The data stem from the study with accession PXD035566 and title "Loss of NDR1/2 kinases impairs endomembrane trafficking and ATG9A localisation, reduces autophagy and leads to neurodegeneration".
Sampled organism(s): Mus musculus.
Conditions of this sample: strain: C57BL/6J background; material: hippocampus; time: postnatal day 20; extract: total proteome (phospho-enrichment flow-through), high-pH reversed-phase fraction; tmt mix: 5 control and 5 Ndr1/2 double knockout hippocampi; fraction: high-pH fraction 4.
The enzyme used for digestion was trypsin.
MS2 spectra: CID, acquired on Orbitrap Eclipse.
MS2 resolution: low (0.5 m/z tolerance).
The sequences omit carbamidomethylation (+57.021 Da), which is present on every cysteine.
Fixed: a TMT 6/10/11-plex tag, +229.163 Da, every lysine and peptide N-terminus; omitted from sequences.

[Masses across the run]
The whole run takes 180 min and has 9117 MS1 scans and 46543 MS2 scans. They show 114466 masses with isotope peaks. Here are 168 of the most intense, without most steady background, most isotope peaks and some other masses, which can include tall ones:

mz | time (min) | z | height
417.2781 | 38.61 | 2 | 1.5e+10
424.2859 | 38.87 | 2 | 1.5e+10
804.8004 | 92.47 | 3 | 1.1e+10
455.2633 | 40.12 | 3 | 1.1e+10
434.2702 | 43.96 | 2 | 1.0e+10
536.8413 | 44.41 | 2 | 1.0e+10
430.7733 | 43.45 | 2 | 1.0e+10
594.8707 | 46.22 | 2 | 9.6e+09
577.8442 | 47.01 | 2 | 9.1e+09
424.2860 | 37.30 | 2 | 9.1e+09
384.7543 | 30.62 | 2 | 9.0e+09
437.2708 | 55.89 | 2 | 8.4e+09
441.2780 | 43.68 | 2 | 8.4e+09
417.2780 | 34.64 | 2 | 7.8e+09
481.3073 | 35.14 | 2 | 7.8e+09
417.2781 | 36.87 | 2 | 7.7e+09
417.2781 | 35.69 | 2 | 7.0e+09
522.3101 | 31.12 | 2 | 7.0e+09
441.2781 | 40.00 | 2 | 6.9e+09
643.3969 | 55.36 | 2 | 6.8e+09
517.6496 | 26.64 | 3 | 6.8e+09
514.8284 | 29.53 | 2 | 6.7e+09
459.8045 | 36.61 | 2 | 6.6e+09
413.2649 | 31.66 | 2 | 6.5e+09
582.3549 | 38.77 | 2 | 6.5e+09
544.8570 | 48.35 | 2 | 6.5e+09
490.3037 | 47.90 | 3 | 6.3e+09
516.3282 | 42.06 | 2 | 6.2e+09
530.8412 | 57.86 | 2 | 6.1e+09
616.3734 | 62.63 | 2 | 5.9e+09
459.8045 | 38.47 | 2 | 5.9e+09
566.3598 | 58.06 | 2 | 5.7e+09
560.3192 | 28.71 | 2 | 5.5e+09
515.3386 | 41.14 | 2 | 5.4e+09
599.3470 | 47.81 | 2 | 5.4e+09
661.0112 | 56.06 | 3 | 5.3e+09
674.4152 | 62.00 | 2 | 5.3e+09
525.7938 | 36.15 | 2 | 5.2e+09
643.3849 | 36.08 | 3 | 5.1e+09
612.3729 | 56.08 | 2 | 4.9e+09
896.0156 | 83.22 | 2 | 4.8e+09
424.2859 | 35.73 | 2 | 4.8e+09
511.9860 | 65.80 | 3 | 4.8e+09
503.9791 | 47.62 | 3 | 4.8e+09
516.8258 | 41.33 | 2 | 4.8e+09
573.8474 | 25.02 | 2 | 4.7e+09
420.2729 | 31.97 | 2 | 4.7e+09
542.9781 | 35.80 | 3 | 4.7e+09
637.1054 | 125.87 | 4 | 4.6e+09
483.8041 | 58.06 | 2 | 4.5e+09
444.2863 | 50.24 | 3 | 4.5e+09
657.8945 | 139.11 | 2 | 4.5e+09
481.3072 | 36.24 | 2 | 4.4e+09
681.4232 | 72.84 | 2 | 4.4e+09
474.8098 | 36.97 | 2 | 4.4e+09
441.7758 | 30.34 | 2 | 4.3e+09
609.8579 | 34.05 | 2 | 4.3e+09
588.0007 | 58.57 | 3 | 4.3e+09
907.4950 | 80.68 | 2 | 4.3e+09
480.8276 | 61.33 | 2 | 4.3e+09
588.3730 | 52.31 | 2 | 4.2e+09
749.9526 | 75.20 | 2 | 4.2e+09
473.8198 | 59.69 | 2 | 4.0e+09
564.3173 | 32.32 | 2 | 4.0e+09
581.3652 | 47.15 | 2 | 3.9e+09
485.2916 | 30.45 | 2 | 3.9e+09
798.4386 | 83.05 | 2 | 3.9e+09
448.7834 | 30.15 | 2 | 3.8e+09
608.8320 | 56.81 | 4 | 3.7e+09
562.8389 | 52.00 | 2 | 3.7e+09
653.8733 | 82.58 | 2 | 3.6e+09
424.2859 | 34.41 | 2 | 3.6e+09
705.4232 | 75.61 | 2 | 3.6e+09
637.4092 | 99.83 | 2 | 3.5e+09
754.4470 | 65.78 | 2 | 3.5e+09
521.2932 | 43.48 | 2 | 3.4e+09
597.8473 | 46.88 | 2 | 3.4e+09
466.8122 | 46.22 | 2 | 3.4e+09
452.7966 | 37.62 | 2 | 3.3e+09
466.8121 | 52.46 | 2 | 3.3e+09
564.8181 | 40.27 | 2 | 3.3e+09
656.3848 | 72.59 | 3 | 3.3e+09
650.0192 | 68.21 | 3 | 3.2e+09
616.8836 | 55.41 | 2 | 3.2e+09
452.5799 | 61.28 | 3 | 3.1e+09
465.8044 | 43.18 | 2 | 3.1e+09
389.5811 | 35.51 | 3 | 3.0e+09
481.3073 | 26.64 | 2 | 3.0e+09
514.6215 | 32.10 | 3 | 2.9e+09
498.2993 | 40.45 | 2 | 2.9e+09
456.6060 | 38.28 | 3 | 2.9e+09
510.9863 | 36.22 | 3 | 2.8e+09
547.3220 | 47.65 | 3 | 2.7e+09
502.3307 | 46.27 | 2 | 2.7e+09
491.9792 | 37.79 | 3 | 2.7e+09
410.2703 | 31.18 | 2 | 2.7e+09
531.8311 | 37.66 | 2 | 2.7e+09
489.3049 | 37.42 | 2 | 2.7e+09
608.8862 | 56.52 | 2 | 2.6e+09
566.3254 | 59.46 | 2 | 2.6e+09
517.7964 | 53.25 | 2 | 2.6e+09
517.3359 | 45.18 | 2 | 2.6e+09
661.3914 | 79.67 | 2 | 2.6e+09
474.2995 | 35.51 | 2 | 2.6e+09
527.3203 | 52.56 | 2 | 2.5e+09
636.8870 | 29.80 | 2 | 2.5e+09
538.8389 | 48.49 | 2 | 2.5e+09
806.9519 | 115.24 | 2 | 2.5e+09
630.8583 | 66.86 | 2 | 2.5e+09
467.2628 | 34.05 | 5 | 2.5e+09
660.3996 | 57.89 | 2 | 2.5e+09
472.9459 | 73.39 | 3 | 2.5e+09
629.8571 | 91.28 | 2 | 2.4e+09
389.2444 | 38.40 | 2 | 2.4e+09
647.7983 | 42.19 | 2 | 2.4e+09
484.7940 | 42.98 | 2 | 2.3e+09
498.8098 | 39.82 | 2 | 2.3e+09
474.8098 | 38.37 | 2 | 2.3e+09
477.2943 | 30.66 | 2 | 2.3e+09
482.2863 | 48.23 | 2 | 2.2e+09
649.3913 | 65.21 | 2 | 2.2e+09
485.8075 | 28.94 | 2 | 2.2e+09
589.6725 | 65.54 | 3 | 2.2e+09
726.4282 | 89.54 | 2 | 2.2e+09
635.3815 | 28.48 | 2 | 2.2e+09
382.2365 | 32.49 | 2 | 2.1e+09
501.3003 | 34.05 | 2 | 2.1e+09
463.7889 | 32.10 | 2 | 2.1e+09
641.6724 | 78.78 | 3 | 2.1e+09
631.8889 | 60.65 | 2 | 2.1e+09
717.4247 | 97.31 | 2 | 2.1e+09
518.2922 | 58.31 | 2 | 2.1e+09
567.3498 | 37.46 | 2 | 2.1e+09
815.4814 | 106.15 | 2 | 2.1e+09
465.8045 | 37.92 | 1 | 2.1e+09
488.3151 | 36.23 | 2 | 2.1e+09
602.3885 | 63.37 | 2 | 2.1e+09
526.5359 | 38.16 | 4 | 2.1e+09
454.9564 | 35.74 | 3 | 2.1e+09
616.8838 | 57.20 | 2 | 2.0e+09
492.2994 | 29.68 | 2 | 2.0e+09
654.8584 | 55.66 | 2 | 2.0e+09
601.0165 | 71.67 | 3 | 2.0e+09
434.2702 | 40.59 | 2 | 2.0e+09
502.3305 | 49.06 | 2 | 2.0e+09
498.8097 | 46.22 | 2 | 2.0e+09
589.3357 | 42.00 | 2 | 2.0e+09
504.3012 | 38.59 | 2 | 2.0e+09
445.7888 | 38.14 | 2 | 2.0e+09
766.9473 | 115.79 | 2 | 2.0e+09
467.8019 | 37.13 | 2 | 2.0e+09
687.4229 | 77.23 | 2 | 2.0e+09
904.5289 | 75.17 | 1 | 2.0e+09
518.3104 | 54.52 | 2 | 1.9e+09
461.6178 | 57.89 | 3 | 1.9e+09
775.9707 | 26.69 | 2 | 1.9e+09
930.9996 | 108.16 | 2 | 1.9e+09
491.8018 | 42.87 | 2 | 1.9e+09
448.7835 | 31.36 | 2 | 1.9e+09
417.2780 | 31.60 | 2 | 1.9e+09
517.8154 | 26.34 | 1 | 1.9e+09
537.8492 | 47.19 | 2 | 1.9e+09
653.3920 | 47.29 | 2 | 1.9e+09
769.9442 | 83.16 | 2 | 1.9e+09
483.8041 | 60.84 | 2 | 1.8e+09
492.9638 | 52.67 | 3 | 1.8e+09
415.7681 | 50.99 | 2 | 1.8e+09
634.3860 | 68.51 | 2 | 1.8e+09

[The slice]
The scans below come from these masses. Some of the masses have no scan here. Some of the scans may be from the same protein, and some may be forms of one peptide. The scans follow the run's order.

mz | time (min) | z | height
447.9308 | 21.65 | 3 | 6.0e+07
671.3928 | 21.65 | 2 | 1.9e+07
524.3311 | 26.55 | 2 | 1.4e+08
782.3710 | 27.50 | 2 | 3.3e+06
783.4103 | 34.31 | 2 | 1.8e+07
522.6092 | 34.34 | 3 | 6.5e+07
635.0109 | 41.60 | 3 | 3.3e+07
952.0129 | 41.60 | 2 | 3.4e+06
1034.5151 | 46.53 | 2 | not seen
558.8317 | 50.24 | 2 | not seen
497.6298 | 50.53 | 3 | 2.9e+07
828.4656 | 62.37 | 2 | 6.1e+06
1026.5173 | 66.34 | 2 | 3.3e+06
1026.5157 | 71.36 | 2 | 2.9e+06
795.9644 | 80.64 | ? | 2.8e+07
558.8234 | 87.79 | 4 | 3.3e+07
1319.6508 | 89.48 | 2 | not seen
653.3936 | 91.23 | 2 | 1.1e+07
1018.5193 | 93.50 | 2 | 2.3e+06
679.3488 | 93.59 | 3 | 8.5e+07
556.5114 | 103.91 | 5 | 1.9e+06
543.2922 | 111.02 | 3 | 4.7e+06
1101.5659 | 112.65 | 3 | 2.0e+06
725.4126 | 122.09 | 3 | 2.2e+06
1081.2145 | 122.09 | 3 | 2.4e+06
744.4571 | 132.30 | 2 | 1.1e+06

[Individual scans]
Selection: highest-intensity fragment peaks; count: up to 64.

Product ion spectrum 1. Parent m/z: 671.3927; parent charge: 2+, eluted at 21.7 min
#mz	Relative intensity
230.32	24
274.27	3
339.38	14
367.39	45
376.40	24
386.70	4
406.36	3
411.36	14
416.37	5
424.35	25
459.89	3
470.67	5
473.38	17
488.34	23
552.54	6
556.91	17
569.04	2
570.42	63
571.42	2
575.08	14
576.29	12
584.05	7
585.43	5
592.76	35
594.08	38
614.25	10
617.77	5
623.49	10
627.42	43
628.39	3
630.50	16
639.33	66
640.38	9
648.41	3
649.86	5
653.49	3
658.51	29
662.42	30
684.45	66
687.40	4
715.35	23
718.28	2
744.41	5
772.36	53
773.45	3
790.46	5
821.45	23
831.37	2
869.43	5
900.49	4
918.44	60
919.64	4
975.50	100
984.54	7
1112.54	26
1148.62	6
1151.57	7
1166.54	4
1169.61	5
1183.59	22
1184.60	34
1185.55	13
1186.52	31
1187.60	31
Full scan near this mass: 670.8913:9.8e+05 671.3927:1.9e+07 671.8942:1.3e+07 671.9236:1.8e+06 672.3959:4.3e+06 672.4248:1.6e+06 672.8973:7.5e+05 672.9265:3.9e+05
Assignments:
y1	376.40
y2	473.38
y3	570.42
y4	627.42
y5	684.45
y6	821.45
y6++	411.36
y7	918.44
y7++	459.89
y8	975.50
y8++	488.34
b1	367.39
b2	424.35
b4	658.51
b5	715.35
b6	772.36
b7	869.43
y7-H2O	900.49
b2-H2O	406.36
a1	339.38
a5	687.40
a6	744.41
p-H2O++	662.42
y3 M+1	571.42
y4 M+1	628.39
b6 M+1	773.45
What it could be: {"HGPHGGPPK": "99%"}

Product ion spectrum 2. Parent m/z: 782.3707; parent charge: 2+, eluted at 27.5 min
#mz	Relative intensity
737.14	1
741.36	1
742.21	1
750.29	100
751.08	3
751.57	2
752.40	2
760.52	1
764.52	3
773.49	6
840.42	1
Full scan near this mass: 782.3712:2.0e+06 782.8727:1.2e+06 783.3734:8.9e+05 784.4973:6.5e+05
Assignments:
p-H2O++	773.49
What it could be: {"GACHGQTGM(+15.99)FPR": "60%"}

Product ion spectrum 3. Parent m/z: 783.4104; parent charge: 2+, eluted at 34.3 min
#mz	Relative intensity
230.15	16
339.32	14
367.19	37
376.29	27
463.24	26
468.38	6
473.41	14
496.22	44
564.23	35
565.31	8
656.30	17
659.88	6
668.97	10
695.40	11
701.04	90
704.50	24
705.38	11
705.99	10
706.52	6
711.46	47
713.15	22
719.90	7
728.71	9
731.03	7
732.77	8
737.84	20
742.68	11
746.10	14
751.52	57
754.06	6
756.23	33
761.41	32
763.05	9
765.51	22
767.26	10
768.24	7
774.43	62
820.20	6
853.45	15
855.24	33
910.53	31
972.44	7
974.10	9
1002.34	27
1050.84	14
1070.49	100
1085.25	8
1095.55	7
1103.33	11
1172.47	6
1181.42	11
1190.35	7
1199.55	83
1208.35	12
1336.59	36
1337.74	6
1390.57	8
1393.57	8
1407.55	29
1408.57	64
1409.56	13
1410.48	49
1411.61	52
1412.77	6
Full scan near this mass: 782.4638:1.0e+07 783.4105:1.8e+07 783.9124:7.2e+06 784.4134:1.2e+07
Assignments:
y1	376.29
y2	463.24
y3	564.23
y4	711.46
y6	853.45
y7	910.53
y8	1070.49
y9	1199.55
b1	367.19
b2	496.22
b3	656.30
b4	713.15
b6	855.24
b7	1002.34
b8	1103.33
b9	1190.35
y5-NH3	765.51
b4-H2O	695.40
b9-H2O	1172.47
a1	339.32
a2	468.38
p-H2O++	774.43
y3 M+1	565.31
What it could be: {"HECGAAFTSK": "99%"}

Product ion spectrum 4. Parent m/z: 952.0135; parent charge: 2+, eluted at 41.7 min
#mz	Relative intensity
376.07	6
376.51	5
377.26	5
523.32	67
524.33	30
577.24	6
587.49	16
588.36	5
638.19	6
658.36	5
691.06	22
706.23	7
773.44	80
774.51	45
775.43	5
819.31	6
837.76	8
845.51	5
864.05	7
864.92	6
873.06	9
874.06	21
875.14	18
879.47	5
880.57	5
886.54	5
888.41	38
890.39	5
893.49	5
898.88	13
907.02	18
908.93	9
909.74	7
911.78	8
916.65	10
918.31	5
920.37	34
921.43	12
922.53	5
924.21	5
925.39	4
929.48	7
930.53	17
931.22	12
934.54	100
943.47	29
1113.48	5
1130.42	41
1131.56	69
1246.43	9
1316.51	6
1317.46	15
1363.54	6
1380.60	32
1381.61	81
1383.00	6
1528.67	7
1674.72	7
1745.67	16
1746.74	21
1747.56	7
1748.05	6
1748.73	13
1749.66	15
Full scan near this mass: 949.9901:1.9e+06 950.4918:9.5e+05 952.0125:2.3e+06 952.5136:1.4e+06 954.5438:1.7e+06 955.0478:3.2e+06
Assignments:
y2	523.32
y3	638.19
y8	1130.42
y10	1316.51
b1	587.49
b2	658.36
b3	773.44
b9	1380.60
b9++	691.06
y8-NH3	1113.48
b9-NH3	1363.54
y2 M+1	524.33
b1 M+1	588.36
b3 M+1	774.51
What it could be: {"KADGSCSTDFK": "99%"}

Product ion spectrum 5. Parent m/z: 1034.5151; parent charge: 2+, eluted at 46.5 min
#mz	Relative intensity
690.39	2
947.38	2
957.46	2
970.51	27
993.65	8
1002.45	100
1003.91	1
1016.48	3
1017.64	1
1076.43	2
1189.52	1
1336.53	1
Assignments:
y4	690.39
What it could be: {"HM(+15.99)M(+15.99)AFIEQEANEK": "90%"}

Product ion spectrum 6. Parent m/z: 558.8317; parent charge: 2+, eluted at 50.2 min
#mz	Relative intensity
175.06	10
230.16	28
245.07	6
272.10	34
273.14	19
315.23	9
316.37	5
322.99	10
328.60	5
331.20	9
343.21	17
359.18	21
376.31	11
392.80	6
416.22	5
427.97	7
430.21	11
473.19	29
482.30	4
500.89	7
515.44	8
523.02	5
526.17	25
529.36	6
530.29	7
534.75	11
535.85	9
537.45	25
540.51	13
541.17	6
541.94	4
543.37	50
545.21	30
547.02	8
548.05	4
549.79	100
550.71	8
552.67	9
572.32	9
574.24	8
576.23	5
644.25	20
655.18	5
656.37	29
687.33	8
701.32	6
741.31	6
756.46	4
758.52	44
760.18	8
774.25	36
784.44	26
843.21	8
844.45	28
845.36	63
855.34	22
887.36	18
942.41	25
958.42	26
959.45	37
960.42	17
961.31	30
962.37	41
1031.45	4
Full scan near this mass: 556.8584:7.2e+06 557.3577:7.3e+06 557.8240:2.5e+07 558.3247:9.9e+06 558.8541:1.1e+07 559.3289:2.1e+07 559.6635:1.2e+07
Assignments:
y1	175.06
y5	574.24
y6	687.33
y7	758.52
b1	359.18
b2	430.21
b3	543.37
b4	656.37
b5	784.44
b6	855.34
b7	942.41
y2-NH3	245.07
y3-H2O	315.23
y7-NH3	741.31
a1	331.20
a3	515.44
a5	756.46
p-H2O++	549.79
What it could be: {"EALLQASR": "90%", "LTTVPNSR": "5%"}
The evidence is split between these peptides.

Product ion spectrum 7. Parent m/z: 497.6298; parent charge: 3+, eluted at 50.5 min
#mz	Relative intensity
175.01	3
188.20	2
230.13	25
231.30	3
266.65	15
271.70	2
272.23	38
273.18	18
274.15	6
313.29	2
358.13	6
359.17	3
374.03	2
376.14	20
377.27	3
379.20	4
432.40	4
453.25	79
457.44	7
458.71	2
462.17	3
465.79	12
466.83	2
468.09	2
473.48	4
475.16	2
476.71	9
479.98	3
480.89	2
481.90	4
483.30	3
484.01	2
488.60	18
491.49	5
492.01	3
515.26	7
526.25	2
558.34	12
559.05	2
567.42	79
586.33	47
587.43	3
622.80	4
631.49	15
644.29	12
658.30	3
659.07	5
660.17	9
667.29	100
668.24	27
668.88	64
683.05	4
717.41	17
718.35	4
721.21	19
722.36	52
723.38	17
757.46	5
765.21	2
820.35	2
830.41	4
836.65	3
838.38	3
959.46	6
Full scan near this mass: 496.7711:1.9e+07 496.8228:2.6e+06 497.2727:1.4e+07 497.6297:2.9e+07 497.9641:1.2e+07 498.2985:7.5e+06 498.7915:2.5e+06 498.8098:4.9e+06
Assignments:
y1	376.14
y2++	266.65
y5++	453.25
y7++	567.42
b1	358.13
b2	457.44
b3	586.33
b4	717.41
b5	830.41
b6	959.46
y3-NH3	644.29
b7++ or a3	558.34
y1 M+1	377.27
b3 M+1	587.43
b4 M+1	718.35
What it could be: {"QVEMLERK": "99%"}

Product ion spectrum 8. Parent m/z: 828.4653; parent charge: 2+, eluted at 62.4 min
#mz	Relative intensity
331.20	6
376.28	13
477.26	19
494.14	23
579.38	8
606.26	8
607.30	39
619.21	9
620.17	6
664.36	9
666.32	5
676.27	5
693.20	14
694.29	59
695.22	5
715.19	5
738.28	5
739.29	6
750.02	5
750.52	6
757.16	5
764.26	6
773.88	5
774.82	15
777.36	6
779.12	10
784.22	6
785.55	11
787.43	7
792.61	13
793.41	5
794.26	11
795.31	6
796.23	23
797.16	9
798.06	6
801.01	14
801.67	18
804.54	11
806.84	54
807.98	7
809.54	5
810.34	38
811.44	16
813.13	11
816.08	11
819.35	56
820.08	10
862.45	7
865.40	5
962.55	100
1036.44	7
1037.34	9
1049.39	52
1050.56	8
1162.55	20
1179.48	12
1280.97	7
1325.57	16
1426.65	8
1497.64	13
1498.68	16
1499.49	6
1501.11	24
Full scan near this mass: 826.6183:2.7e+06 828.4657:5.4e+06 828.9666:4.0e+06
Assignments:
y1	376.28
y2	477.26
y3	606.26
y4	693.20
y5	794.26
y6	865.40
y7	962.55
y8	1049.39
y9	1162.55
y10	1325.57
b1	331.20
b2	494.14
b3	607.30
b4	694.29
b6	862.45
b9	1179.48
y5-NH3	777.36
a3	579.38
a4	666.32
p-H2O++	819.35
b4 M+1	695.22
y5 M+1	795.31
What it could be: {"TYLSPATSETK": "99%"}

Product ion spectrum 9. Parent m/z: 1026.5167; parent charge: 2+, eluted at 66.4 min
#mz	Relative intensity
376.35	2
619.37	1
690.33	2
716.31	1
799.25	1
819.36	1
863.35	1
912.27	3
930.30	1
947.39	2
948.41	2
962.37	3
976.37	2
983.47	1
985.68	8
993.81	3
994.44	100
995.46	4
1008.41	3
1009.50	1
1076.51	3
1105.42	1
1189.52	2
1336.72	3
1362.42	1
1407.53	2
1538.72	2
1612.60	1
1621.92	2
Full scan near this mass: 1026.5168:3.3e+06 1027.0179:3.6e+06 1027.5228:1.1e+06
Assignments:
y3	619.37
y4	690.33
y5	819.36
y6	947.39
y7	1076.51
y8	1189.52
y9	1336.72
y10	1407.53
b4	716.31
b5	863.35
What it could be: {"HM(+15.99)MAFIEQEANEK": "80%", "HMM(+15.99)AFIEQEANEK": "10%"}
The peaks do not settle the modification site.

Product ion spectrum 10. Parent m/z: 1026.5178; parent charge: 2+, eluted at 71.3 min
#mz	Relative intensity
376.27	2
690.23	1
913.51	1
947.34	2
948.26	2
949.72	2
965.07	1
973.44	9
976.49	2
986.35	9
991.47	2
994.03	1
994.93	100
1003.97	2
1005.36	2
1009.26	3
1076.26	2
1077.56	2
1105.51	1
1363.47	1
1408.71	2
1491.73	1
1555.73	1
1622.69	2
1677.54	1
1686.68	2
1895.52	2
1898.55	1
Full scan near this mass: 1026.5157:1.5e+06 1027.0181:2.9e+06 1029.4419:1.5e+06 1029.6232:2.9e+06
Assignments:
y4	690.23
a6	948.26
a7	1077.56
What it could be: {"HMM(+15.99)AFIEQEANEK": "50%", "HM(+15.99)MAFIEQEANEK": "40%"}
The peaks do not settle the modification site.

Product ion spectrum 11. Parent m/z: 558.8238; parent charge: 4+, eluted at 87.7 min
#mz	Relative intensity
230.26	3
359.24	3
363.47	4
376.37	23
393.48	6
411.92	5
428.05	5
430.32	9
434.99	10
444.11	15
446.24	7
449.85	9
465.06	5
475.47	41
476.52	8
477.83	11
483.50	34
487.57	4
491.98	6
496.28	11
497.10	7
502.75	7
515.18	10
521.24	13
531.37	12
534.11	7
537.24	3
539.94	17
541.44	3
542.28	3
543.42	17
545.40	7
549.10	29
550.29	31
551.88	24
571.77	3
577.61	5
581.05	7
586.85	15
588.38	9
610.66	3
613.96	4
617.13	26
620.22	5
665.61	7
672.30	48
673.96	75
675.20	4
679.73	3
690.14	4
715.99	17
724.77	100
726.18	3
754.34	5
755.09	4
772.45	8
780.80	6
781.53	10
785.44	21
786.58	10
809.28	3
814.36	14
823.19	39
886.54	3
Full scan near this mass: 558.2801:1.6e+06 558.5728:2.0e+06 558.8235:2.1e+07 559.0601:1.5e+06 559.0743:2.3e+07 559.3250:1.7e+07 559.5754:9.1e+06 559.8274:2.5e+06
Assignments:
y1	376.37
y2	475.47
y3	588.38
y6++	496.28
y8++	617.13
y9++	673.96
y9+++	449.85
y10++	724.77
y10+++	483.50
y11+++	521.24
b2	430.32
b4	672.30
b5	785.44
b6	886.54
b10++	690.14
b12++	823.19
b13+++	586.85
a3	531.37
y2 M+1	476.52
b5 M+1	786.58
What it could be: {"EAELLTNLQHEHIVK": "99%"}

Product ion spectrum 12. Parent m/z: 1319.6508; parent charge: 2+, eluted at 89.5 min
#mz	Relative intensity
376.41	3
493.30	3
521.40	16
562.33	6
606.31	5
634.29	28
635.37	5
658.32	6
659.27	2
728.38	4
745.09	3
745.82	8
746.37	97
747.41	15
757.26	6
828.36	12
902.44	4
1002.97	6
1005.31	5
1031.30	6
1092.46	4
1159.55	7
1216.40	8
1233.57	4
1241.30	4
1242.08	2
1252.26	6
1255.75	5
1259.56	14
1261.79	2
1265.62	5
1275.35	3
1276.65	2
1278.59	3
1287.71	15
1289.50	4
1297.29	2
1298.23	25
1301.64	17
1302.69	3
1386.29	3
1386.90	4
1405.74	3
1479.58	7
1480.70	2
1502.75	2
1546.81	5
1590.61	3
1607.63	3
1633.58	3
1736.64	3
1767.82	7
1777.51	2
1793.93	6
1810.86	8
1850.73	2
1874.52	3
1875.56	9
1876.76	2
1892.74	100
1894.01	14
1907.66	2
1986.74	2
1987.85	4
Assignments:
y1	376.41
y2	562.33
y4	746.37
y7	1005.31
y8	1092.46
y12	1479.58
y13	1607.63
y14	1736.64
y15	1850.73
y16	1907.66
y17++	1002.97
b2	521.40
b3	634.29
b6	902.44
b7	1031.30
b8	1159.55
b9	1216.40
b12	1546.81
b13	1633.58
b16	1892.74
y4-H2O	728.38
y13-NH3	1590.61
y17-H2O	1986.74
y17-NH3	1987.85
b16-NH3	1875.56
a2	493.30
a3	606.31
a10	1287.71
b3 M+1	635.37
y4 M+1	747.41
y12 M+1	1480.70
b16-NH3 M+1	1876.76
What it could be: {"QYLPGNEQGVACSGSDPSWK": "99%"}

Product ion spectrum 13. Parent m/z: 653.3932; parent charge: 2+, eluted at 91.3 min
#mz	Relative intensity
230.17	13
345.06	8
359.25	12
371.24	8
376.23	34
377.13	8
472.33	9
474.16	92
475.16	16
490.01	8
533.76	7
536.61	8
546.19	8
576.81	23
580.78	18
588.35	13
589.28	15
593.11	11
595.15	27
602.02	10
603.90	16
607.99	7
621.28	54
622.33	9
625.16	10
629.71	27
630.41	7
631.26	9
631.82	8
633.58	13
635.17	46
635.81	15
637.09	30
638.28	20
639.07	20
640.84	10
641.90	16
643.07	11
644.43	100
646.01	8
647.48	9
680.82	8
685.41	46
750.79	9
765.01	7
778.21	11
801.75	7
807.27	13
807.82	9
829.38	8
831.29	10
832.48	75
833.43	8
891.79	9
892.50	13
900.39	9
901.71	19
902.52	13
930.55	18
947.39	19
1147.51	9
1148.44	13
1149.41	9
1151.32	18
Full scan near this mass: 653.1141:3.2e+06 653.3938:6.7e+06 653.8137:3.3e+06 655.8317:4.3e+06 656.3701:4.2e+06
Assignments:
y1	376.23
y5	832.48
b2	474.16
b5	831.29
b6	930.55
y1-NH3	359.25
p-H2O++	644.43
y1 M+1	377.13
y5 M+1	833.43
What it could be: {"MILDEVK": "25%"}

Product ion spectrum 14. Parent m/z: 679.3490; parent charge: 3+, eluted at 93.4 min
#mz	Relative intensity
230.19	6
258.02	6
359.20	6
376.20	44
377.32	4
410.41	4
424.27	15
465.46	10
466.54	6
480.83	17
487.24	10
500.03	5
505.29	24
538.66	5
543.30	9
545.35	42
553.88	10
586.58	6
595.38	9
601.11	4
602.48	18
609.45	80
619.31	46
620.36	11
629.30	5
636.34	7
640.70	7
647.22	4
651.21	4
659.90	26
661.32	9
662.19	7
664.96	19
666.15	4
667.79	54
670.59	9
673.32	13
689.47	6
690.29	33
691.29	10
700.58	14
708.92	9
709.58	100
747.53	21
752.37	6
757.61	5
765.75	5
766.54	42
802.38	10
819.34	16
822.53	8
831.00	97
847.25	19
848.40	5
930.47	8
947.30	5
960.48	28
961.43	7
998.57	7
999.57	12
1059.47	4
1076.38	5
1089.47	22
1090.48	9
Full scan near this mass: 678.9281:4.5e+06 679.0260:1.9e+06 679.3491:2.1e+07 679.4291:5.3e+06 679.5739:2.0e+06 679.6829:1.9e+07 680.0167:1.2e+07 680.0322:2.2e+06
Assignments:
y1	376.20
y2	505.29
y3	619.31
y4	690.29
y5	819.34
y6	947.30
y7	1076.38
y7++	538.66
y8++	595.38
b3	629.30
b5	847.25
b5++	424.27
b6	960.48
b6++	480.83
b7	1089.47
b7++	545.35
b8++	609.45
b10++	709.58
b11++	766.54
b12++	831.00
y1-NH3	359.20
y2-H2O	487.24
y5-NH3	802.38
y7-NH3	1059.47
y9-H2O++	659.90
b9-H2O++	664.96
y1 M+1	377.32
y3 M+1	620.36
y4 M+1	691.29
b5 M+1	848.40
b6 M+1	961.43
b7 M+1	1090.48
What it could be: {"HMMAFIEQEANEK": "99%"}

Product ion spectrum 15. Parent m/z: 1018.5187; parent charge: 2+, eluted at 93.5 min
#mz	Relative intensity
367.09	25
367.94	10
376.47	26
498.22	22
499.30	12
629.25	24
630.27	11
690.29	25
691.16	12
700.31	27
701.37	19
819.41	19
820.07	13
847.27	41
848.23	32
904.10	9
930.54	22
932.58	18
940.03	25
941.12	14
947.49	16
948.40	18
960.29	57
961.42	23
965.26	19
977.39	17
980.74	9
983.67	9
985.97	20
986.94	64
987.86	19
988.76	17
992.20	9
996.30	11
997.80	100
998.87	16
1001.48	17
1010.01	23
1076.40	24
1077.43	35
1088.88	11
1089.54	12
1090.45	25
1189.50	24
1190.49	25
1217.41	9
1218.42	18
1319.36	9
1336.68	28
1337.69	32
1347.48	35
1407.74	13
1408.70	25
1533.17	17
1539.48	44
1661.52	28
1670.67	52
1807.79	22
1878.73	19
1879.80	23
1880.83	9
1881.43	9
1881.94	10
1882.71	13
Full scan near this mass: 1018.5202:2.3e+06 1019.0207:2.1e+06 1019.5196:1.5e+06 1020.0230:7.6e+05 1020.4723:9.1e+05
Same neutral mass as scan 14, in a different charge state and at about the same time. Recurring here: scan 14's b3, b5, b6, b7, y4, y5, y6 and y7.
Assignments:
y4	690.29
y5	819.41
y6	947.49
y7	1076.40
y8	1189.50
y9	1336.68
y10	1407.74
b1	367.09
b2	498.22
b3	629.25
b4	700.31
b5	847.27
b6	960.29
b7	1089.54
b8	1217.41
b3 M+1	630.27
y4 M+1	691.16
b6 M+1	961.42
What it could be: {"HMMAFIEQEANEK": "99%"}

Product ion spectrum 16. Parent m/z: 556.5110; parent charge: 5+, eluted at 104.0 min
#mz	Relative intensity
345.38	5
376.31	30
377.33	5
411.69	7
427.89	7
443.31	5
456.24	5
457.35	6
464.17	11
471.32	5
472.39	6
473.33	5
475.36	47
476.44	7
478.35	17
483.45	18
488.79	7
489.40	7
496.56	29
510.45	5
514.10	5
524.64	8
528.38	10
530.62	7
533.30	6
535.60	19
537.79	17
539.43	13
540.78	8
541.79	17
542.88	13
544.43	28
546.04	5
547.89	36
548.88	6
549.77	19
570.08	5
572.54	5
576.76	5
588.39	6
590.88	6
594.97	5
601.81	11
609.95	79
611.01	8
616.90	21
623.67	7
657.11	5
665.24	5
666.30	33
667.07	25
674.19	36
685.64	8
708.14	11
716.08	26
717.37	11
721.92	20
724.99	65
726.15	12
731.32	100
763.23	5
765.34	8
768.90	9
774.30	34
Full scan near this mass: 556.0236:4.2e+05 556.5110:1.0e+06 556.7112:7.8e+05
Against scan 11, the neutral mass is about 546.25 Da heavier. The peaks in common include that scan's y1, y2, y3, y6++, y8++, y9++ and y10+++.
Assignments:
y1	376.31
y2	475.36
y3	588.39
y6++	496.56
y8++	616.90
y9++	674.19
y10+++	483.45
b8++	609.95
b9++	666.30
b10++	717.37
b11++	774.30
b16+++	731.32
y1 M+1	377.33
y2 M+1	476.44
What it could be: {"DFQREAELLTNLQHEHIVK": "99%"}

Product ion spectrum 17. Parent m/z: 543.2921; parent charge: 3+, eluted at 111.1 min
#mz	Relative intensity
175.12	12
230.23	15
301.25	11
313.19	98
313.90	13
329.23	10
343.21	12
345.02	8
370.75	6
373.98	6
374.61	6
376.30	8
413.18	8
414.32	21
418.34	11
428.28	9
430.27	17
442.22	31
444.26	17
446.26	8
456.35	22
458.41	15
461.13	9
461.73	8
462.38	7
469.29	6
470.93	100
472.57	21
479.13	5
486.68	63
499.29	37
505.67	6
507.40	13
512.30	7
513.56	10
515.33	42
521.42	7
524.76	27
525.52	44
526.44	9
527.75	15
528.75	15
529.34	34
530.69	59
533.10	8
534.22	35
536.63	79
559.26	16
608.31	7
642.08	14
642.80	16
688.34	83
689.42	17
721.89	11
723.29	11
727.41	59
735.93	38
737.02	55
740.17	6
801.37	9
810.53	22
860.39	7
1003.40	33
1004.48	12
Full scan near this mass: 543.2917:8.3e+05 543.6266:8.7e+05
Assignments:
y1	175.12
y5	740.17
y5++	370.75
y6++	414.32
y7++	470.93
y10++	642.80
b2	446.26
b3	559.26
b4	688.34
b5	801.37
b7	1003.40
b10++	727.41
y4-NH3	608.31
b2-H2O	428.28
a2	418.34
y2-H2O or y4++	313.19
b4 M+1	689.42
b7 M+1	1004.48
What it could be: {"DTLEISDFFRR": "99%"}

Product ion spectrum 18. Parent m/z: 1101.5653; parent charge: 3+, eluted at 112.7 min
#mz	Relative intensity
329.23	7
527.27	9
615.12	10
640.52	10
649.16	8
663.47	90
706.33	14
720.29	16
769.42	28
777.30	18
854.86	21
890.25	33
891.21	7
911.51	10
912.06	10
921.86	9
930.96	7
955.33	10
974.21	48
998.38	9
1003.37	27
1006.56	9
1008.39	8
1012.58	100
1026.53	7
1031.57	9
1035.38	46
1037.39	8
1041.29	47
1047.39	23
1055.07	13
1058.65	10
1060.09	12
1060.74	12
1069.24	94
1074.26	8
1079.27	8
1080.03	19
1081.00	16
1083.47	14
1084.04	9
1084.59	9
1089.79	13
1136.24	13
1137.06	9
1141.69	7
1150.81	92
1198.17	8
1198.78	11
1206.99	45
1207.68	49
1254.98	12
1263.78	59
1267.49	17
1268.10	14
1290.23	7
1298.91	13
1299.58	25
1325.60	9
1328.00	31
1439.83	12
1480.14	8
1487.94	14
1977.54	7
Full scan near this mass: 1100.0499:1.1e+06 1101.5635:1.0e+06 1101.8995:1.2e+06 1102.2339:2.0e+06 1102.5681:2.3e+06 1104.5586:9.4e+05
Assignments:
y5	649.16
y6	706.33
y7	777.30
y8	890.25
y9	1003.37
y19++	1047.39
y23++	1267.49
y27++	1487.94
b1	329.23
b3	527.27
b5	769.42
b10	1325.60
b10++	663.47
b11	1439.83
b11++	720.29
b14++	854.86
b15++	912.06
b16++	955.33
b18++	1069.24
b19++	1150.81
b20++	1206.99
b21++	1263.78
b22++	1299.58
b23++	1328.00
b25+++	974.21
b27+++	1041.29
b18-H2O++	1060.09
b19-H2O++	1141.69
b20-H2O++	1198.17
b22-H2O++	1290.23
b4 or y11++	640.52
b7 or b17++	1012.58
b21-H2O++ or b21-NH3++	1254.98
y8 M+1	891.21
What it could be: {"VVVLESRPTDNPTANSNLYILAGHENSY": "99%"}

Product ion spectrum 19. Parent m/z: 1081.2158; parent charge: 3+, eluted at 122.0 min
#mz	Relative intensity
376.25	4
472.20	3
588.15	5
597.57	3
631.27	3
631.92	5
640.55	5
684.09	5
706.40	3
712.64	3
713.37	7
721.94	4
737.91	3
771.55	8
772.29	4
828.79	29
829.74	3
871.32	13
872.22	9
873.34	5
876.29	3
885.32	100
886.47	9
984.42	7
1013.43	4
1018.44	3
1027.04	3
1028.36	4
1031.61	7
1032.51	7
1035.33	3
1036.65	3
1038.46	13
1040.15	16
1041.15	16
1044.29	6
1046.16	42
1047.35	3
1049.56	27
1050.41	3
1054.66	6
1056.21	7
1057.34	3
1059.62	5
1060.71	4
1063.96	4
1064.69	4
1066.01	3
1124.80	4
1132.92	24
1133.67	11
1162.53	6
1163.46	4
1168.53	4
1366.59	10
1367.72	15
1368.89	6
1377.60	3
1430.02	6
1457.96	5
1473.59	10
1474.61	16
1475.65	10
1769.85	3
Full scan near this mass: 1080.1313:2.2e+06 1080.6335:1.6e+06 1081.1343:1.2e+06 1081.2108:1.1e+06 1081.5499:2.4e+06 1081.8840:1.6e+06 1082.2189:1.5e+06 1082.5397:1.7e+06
Assignments:
y10	1162.53
y13	1473.59
b10++	640.55
b11++	721.94
b12++	771.55
b13++	828.79
b14++	885.32
b19++	1132.92
b23++	1377.60
b17-H2O++	1031.61
y10 M+1	1163.46
What it could be: {"ADHQPLTEASYVNLPTIALCNTDSP(+15.99)LR": "30%"}

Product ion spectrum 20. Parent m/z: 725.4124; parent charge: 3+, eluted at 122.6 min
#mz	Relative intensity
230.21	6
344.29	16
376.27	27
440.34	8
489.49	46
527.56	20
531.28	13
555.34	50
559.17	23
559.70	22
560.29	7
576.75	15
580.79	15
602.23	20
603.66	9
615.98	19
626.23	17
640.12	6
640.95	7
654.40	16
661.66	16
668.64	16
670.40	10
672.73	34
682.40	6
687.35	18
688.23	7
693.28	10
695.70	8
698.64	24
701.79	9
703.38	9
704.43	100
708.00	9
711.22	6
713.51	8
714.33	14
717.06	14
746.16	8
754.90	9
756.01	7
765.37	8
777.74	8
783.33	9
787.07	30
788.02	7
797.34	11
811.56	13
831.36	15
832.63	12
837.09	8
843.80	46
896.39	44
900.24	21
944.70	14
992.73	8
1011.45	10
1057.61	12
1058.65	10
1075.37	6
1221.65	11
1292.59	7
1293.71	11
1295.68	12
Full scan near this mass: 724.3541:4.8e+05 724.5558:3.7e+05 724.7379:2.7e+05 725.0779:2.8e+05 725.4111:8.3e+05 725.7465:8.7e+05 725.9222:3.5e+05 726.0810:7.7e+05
Assignments:
y1	376.27
y2	489.49
y3	602.23
y5	831.36
y6	944.70
y7	1057.61
b4	687.35
b4++	344.29
b8++	559.17
b9++	615.98
b10++	672.73
b12++	787.07
b13++	843.80
b14++	900.24
y4-NH3	713.51
b3-NH3	555.34
b4-NH3	670.40
b4 M+1	688.23
y7 M+1	1058.65
What it could be: {"RGEDM(+15.99)PADILTQILK": "99%"}

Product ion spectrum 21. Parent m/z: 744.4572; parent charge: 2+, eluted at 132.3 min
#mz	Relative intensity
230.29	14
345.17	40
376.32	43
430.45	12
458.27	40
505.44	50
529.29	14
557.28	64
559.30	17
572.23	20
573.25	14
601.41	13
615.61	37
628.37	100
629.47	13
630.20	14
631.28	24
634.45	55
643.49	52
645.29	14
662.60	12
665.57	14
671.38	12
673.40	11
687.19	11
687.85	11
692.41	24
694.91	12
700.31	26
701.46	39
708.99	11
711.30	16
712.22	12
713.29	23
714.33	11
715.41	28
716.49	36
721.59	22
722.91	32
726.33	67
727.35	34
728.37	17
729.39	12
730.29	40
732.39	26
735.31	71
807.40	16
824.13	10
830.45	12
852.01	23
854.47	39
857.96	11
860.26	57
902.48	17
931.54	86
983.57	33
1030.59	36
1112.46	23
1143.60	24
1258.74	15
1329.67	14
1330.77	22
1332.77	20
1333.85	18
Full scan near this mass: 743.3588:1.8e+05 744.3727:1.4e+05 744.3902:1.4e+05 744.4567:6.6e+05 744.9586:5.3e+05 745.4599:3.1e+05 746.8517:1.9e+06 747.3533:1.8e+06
Assignments:
y1	376.32
y2	505.44
y3	634.45
y6	931.54
y7	1030.59
y8	1143.60
b1	345.17
b2	458.27
b3	557.28
b4	628.37
b6	854.47
b7	983.57
a3	529.29
p-H2O++	735.31
b4 M+1	629.47
What it could be: {"DLVAILEEK": "99%"}

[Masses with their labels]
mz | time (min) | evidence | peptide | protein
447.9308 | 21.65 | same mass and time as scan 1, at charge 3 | HGPHGGPPK | Iqsec1
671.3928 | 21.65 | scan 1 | HGPHGGPPK | Iqsec1
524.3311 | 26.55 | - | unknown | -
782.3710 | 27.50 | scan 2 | GACHGQTGM(+15.99)FPR (uncertain) | Grb2, if the peptide is right
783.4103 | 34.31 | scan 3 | HECGAAFTSK | Cul4b (or a close relative)
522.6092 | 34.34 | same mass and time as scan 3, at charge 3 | HECGAAFTSK | Cul4b (or a close relative)
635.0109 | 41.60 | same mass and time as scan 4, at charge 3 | KADGSCSTDFK | Itpka
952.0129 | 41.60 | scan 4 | KADGSCSTDFK | Itpka
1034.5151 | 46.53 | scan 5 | HM(+15.99)M(+15.99)AFIEQEANEK | Atp6v1e1 (or a close relative)
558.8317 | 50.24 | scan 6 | EALLQASR | -
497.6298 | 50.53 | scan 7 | QVEMLERK | Iqsec1
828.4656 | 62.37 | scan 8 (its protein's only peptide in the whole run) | TYLSPATSETK | Cachd1 (rests on one peptide)
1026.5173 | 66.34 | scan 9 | HM(+15.99)MAFIEQEANEK (site uncertain) | Atp6v1e1 (or a close relative)
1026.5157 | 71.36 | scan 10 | HMM(+15.99)AFIEQEANEK (site uncertain) | Atp6v1e1 (or a close relative)
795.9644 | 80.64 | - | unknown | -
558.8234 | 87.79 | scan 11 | EAELLTNLQHEHIVK | Ntrk3 (or a close relative)
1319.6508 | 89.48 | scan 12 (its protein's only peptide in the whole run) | QYLPGNEQGVACSGSDPSWK | Ciao1 (rests on one peptide)
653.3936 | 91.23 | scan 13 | MILDEVK (only a guess) | -
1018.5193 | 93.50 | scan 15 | HMMAFIEQEANEK | Atp6v1e1 (or a close relative)
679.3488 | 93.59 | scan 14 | HMMAFIEQEANEK | Atp6v1e1 (or a close relative)
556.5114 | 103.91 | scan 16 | DFQREAELLTNLQHEHIVK | Ntrk3
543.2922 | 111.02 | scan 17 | DTLEISDFFRR | Itpka
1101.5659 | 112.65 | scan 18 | VVVLESRPTDNPTANSNLYILAGHENSY | Map4k3
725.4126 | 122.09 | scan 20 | RGEDM(+15.99)PADILTQILK | Cyp46a1
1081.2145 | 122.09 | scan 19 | ADHQPLTEASYVNLPTIALCNTDSP(+15.99)LR (only a guess) | Rpsa, if the peptide is right
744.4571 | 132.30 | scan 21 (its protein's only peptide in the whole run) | DLVAILEEK | Plekhg1 (rests on one peptide)

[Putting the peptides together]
- Scans 1 and 7: 2 peptides of IQ motif and SEC7 domain-containing protein 1 (Iqsec1, Q8R0S2). These scans cover residues 119-126 and 418-426 of its 961 residues.
- Scans 4 and 17: 2 peptides of Inositol-trisphosphate 3-kinase A (Itpka, Q8R071). These scans cover residues 335-345 and 380-390 of its 459 residues.
- Scans 11 and 16: 2 peptides of NT-3 growth factor receptor (Ntrk3, Q6VNS1). These scans cover residues 584-602 of its 825 residues. 1 of the peptides could also come from a close relative.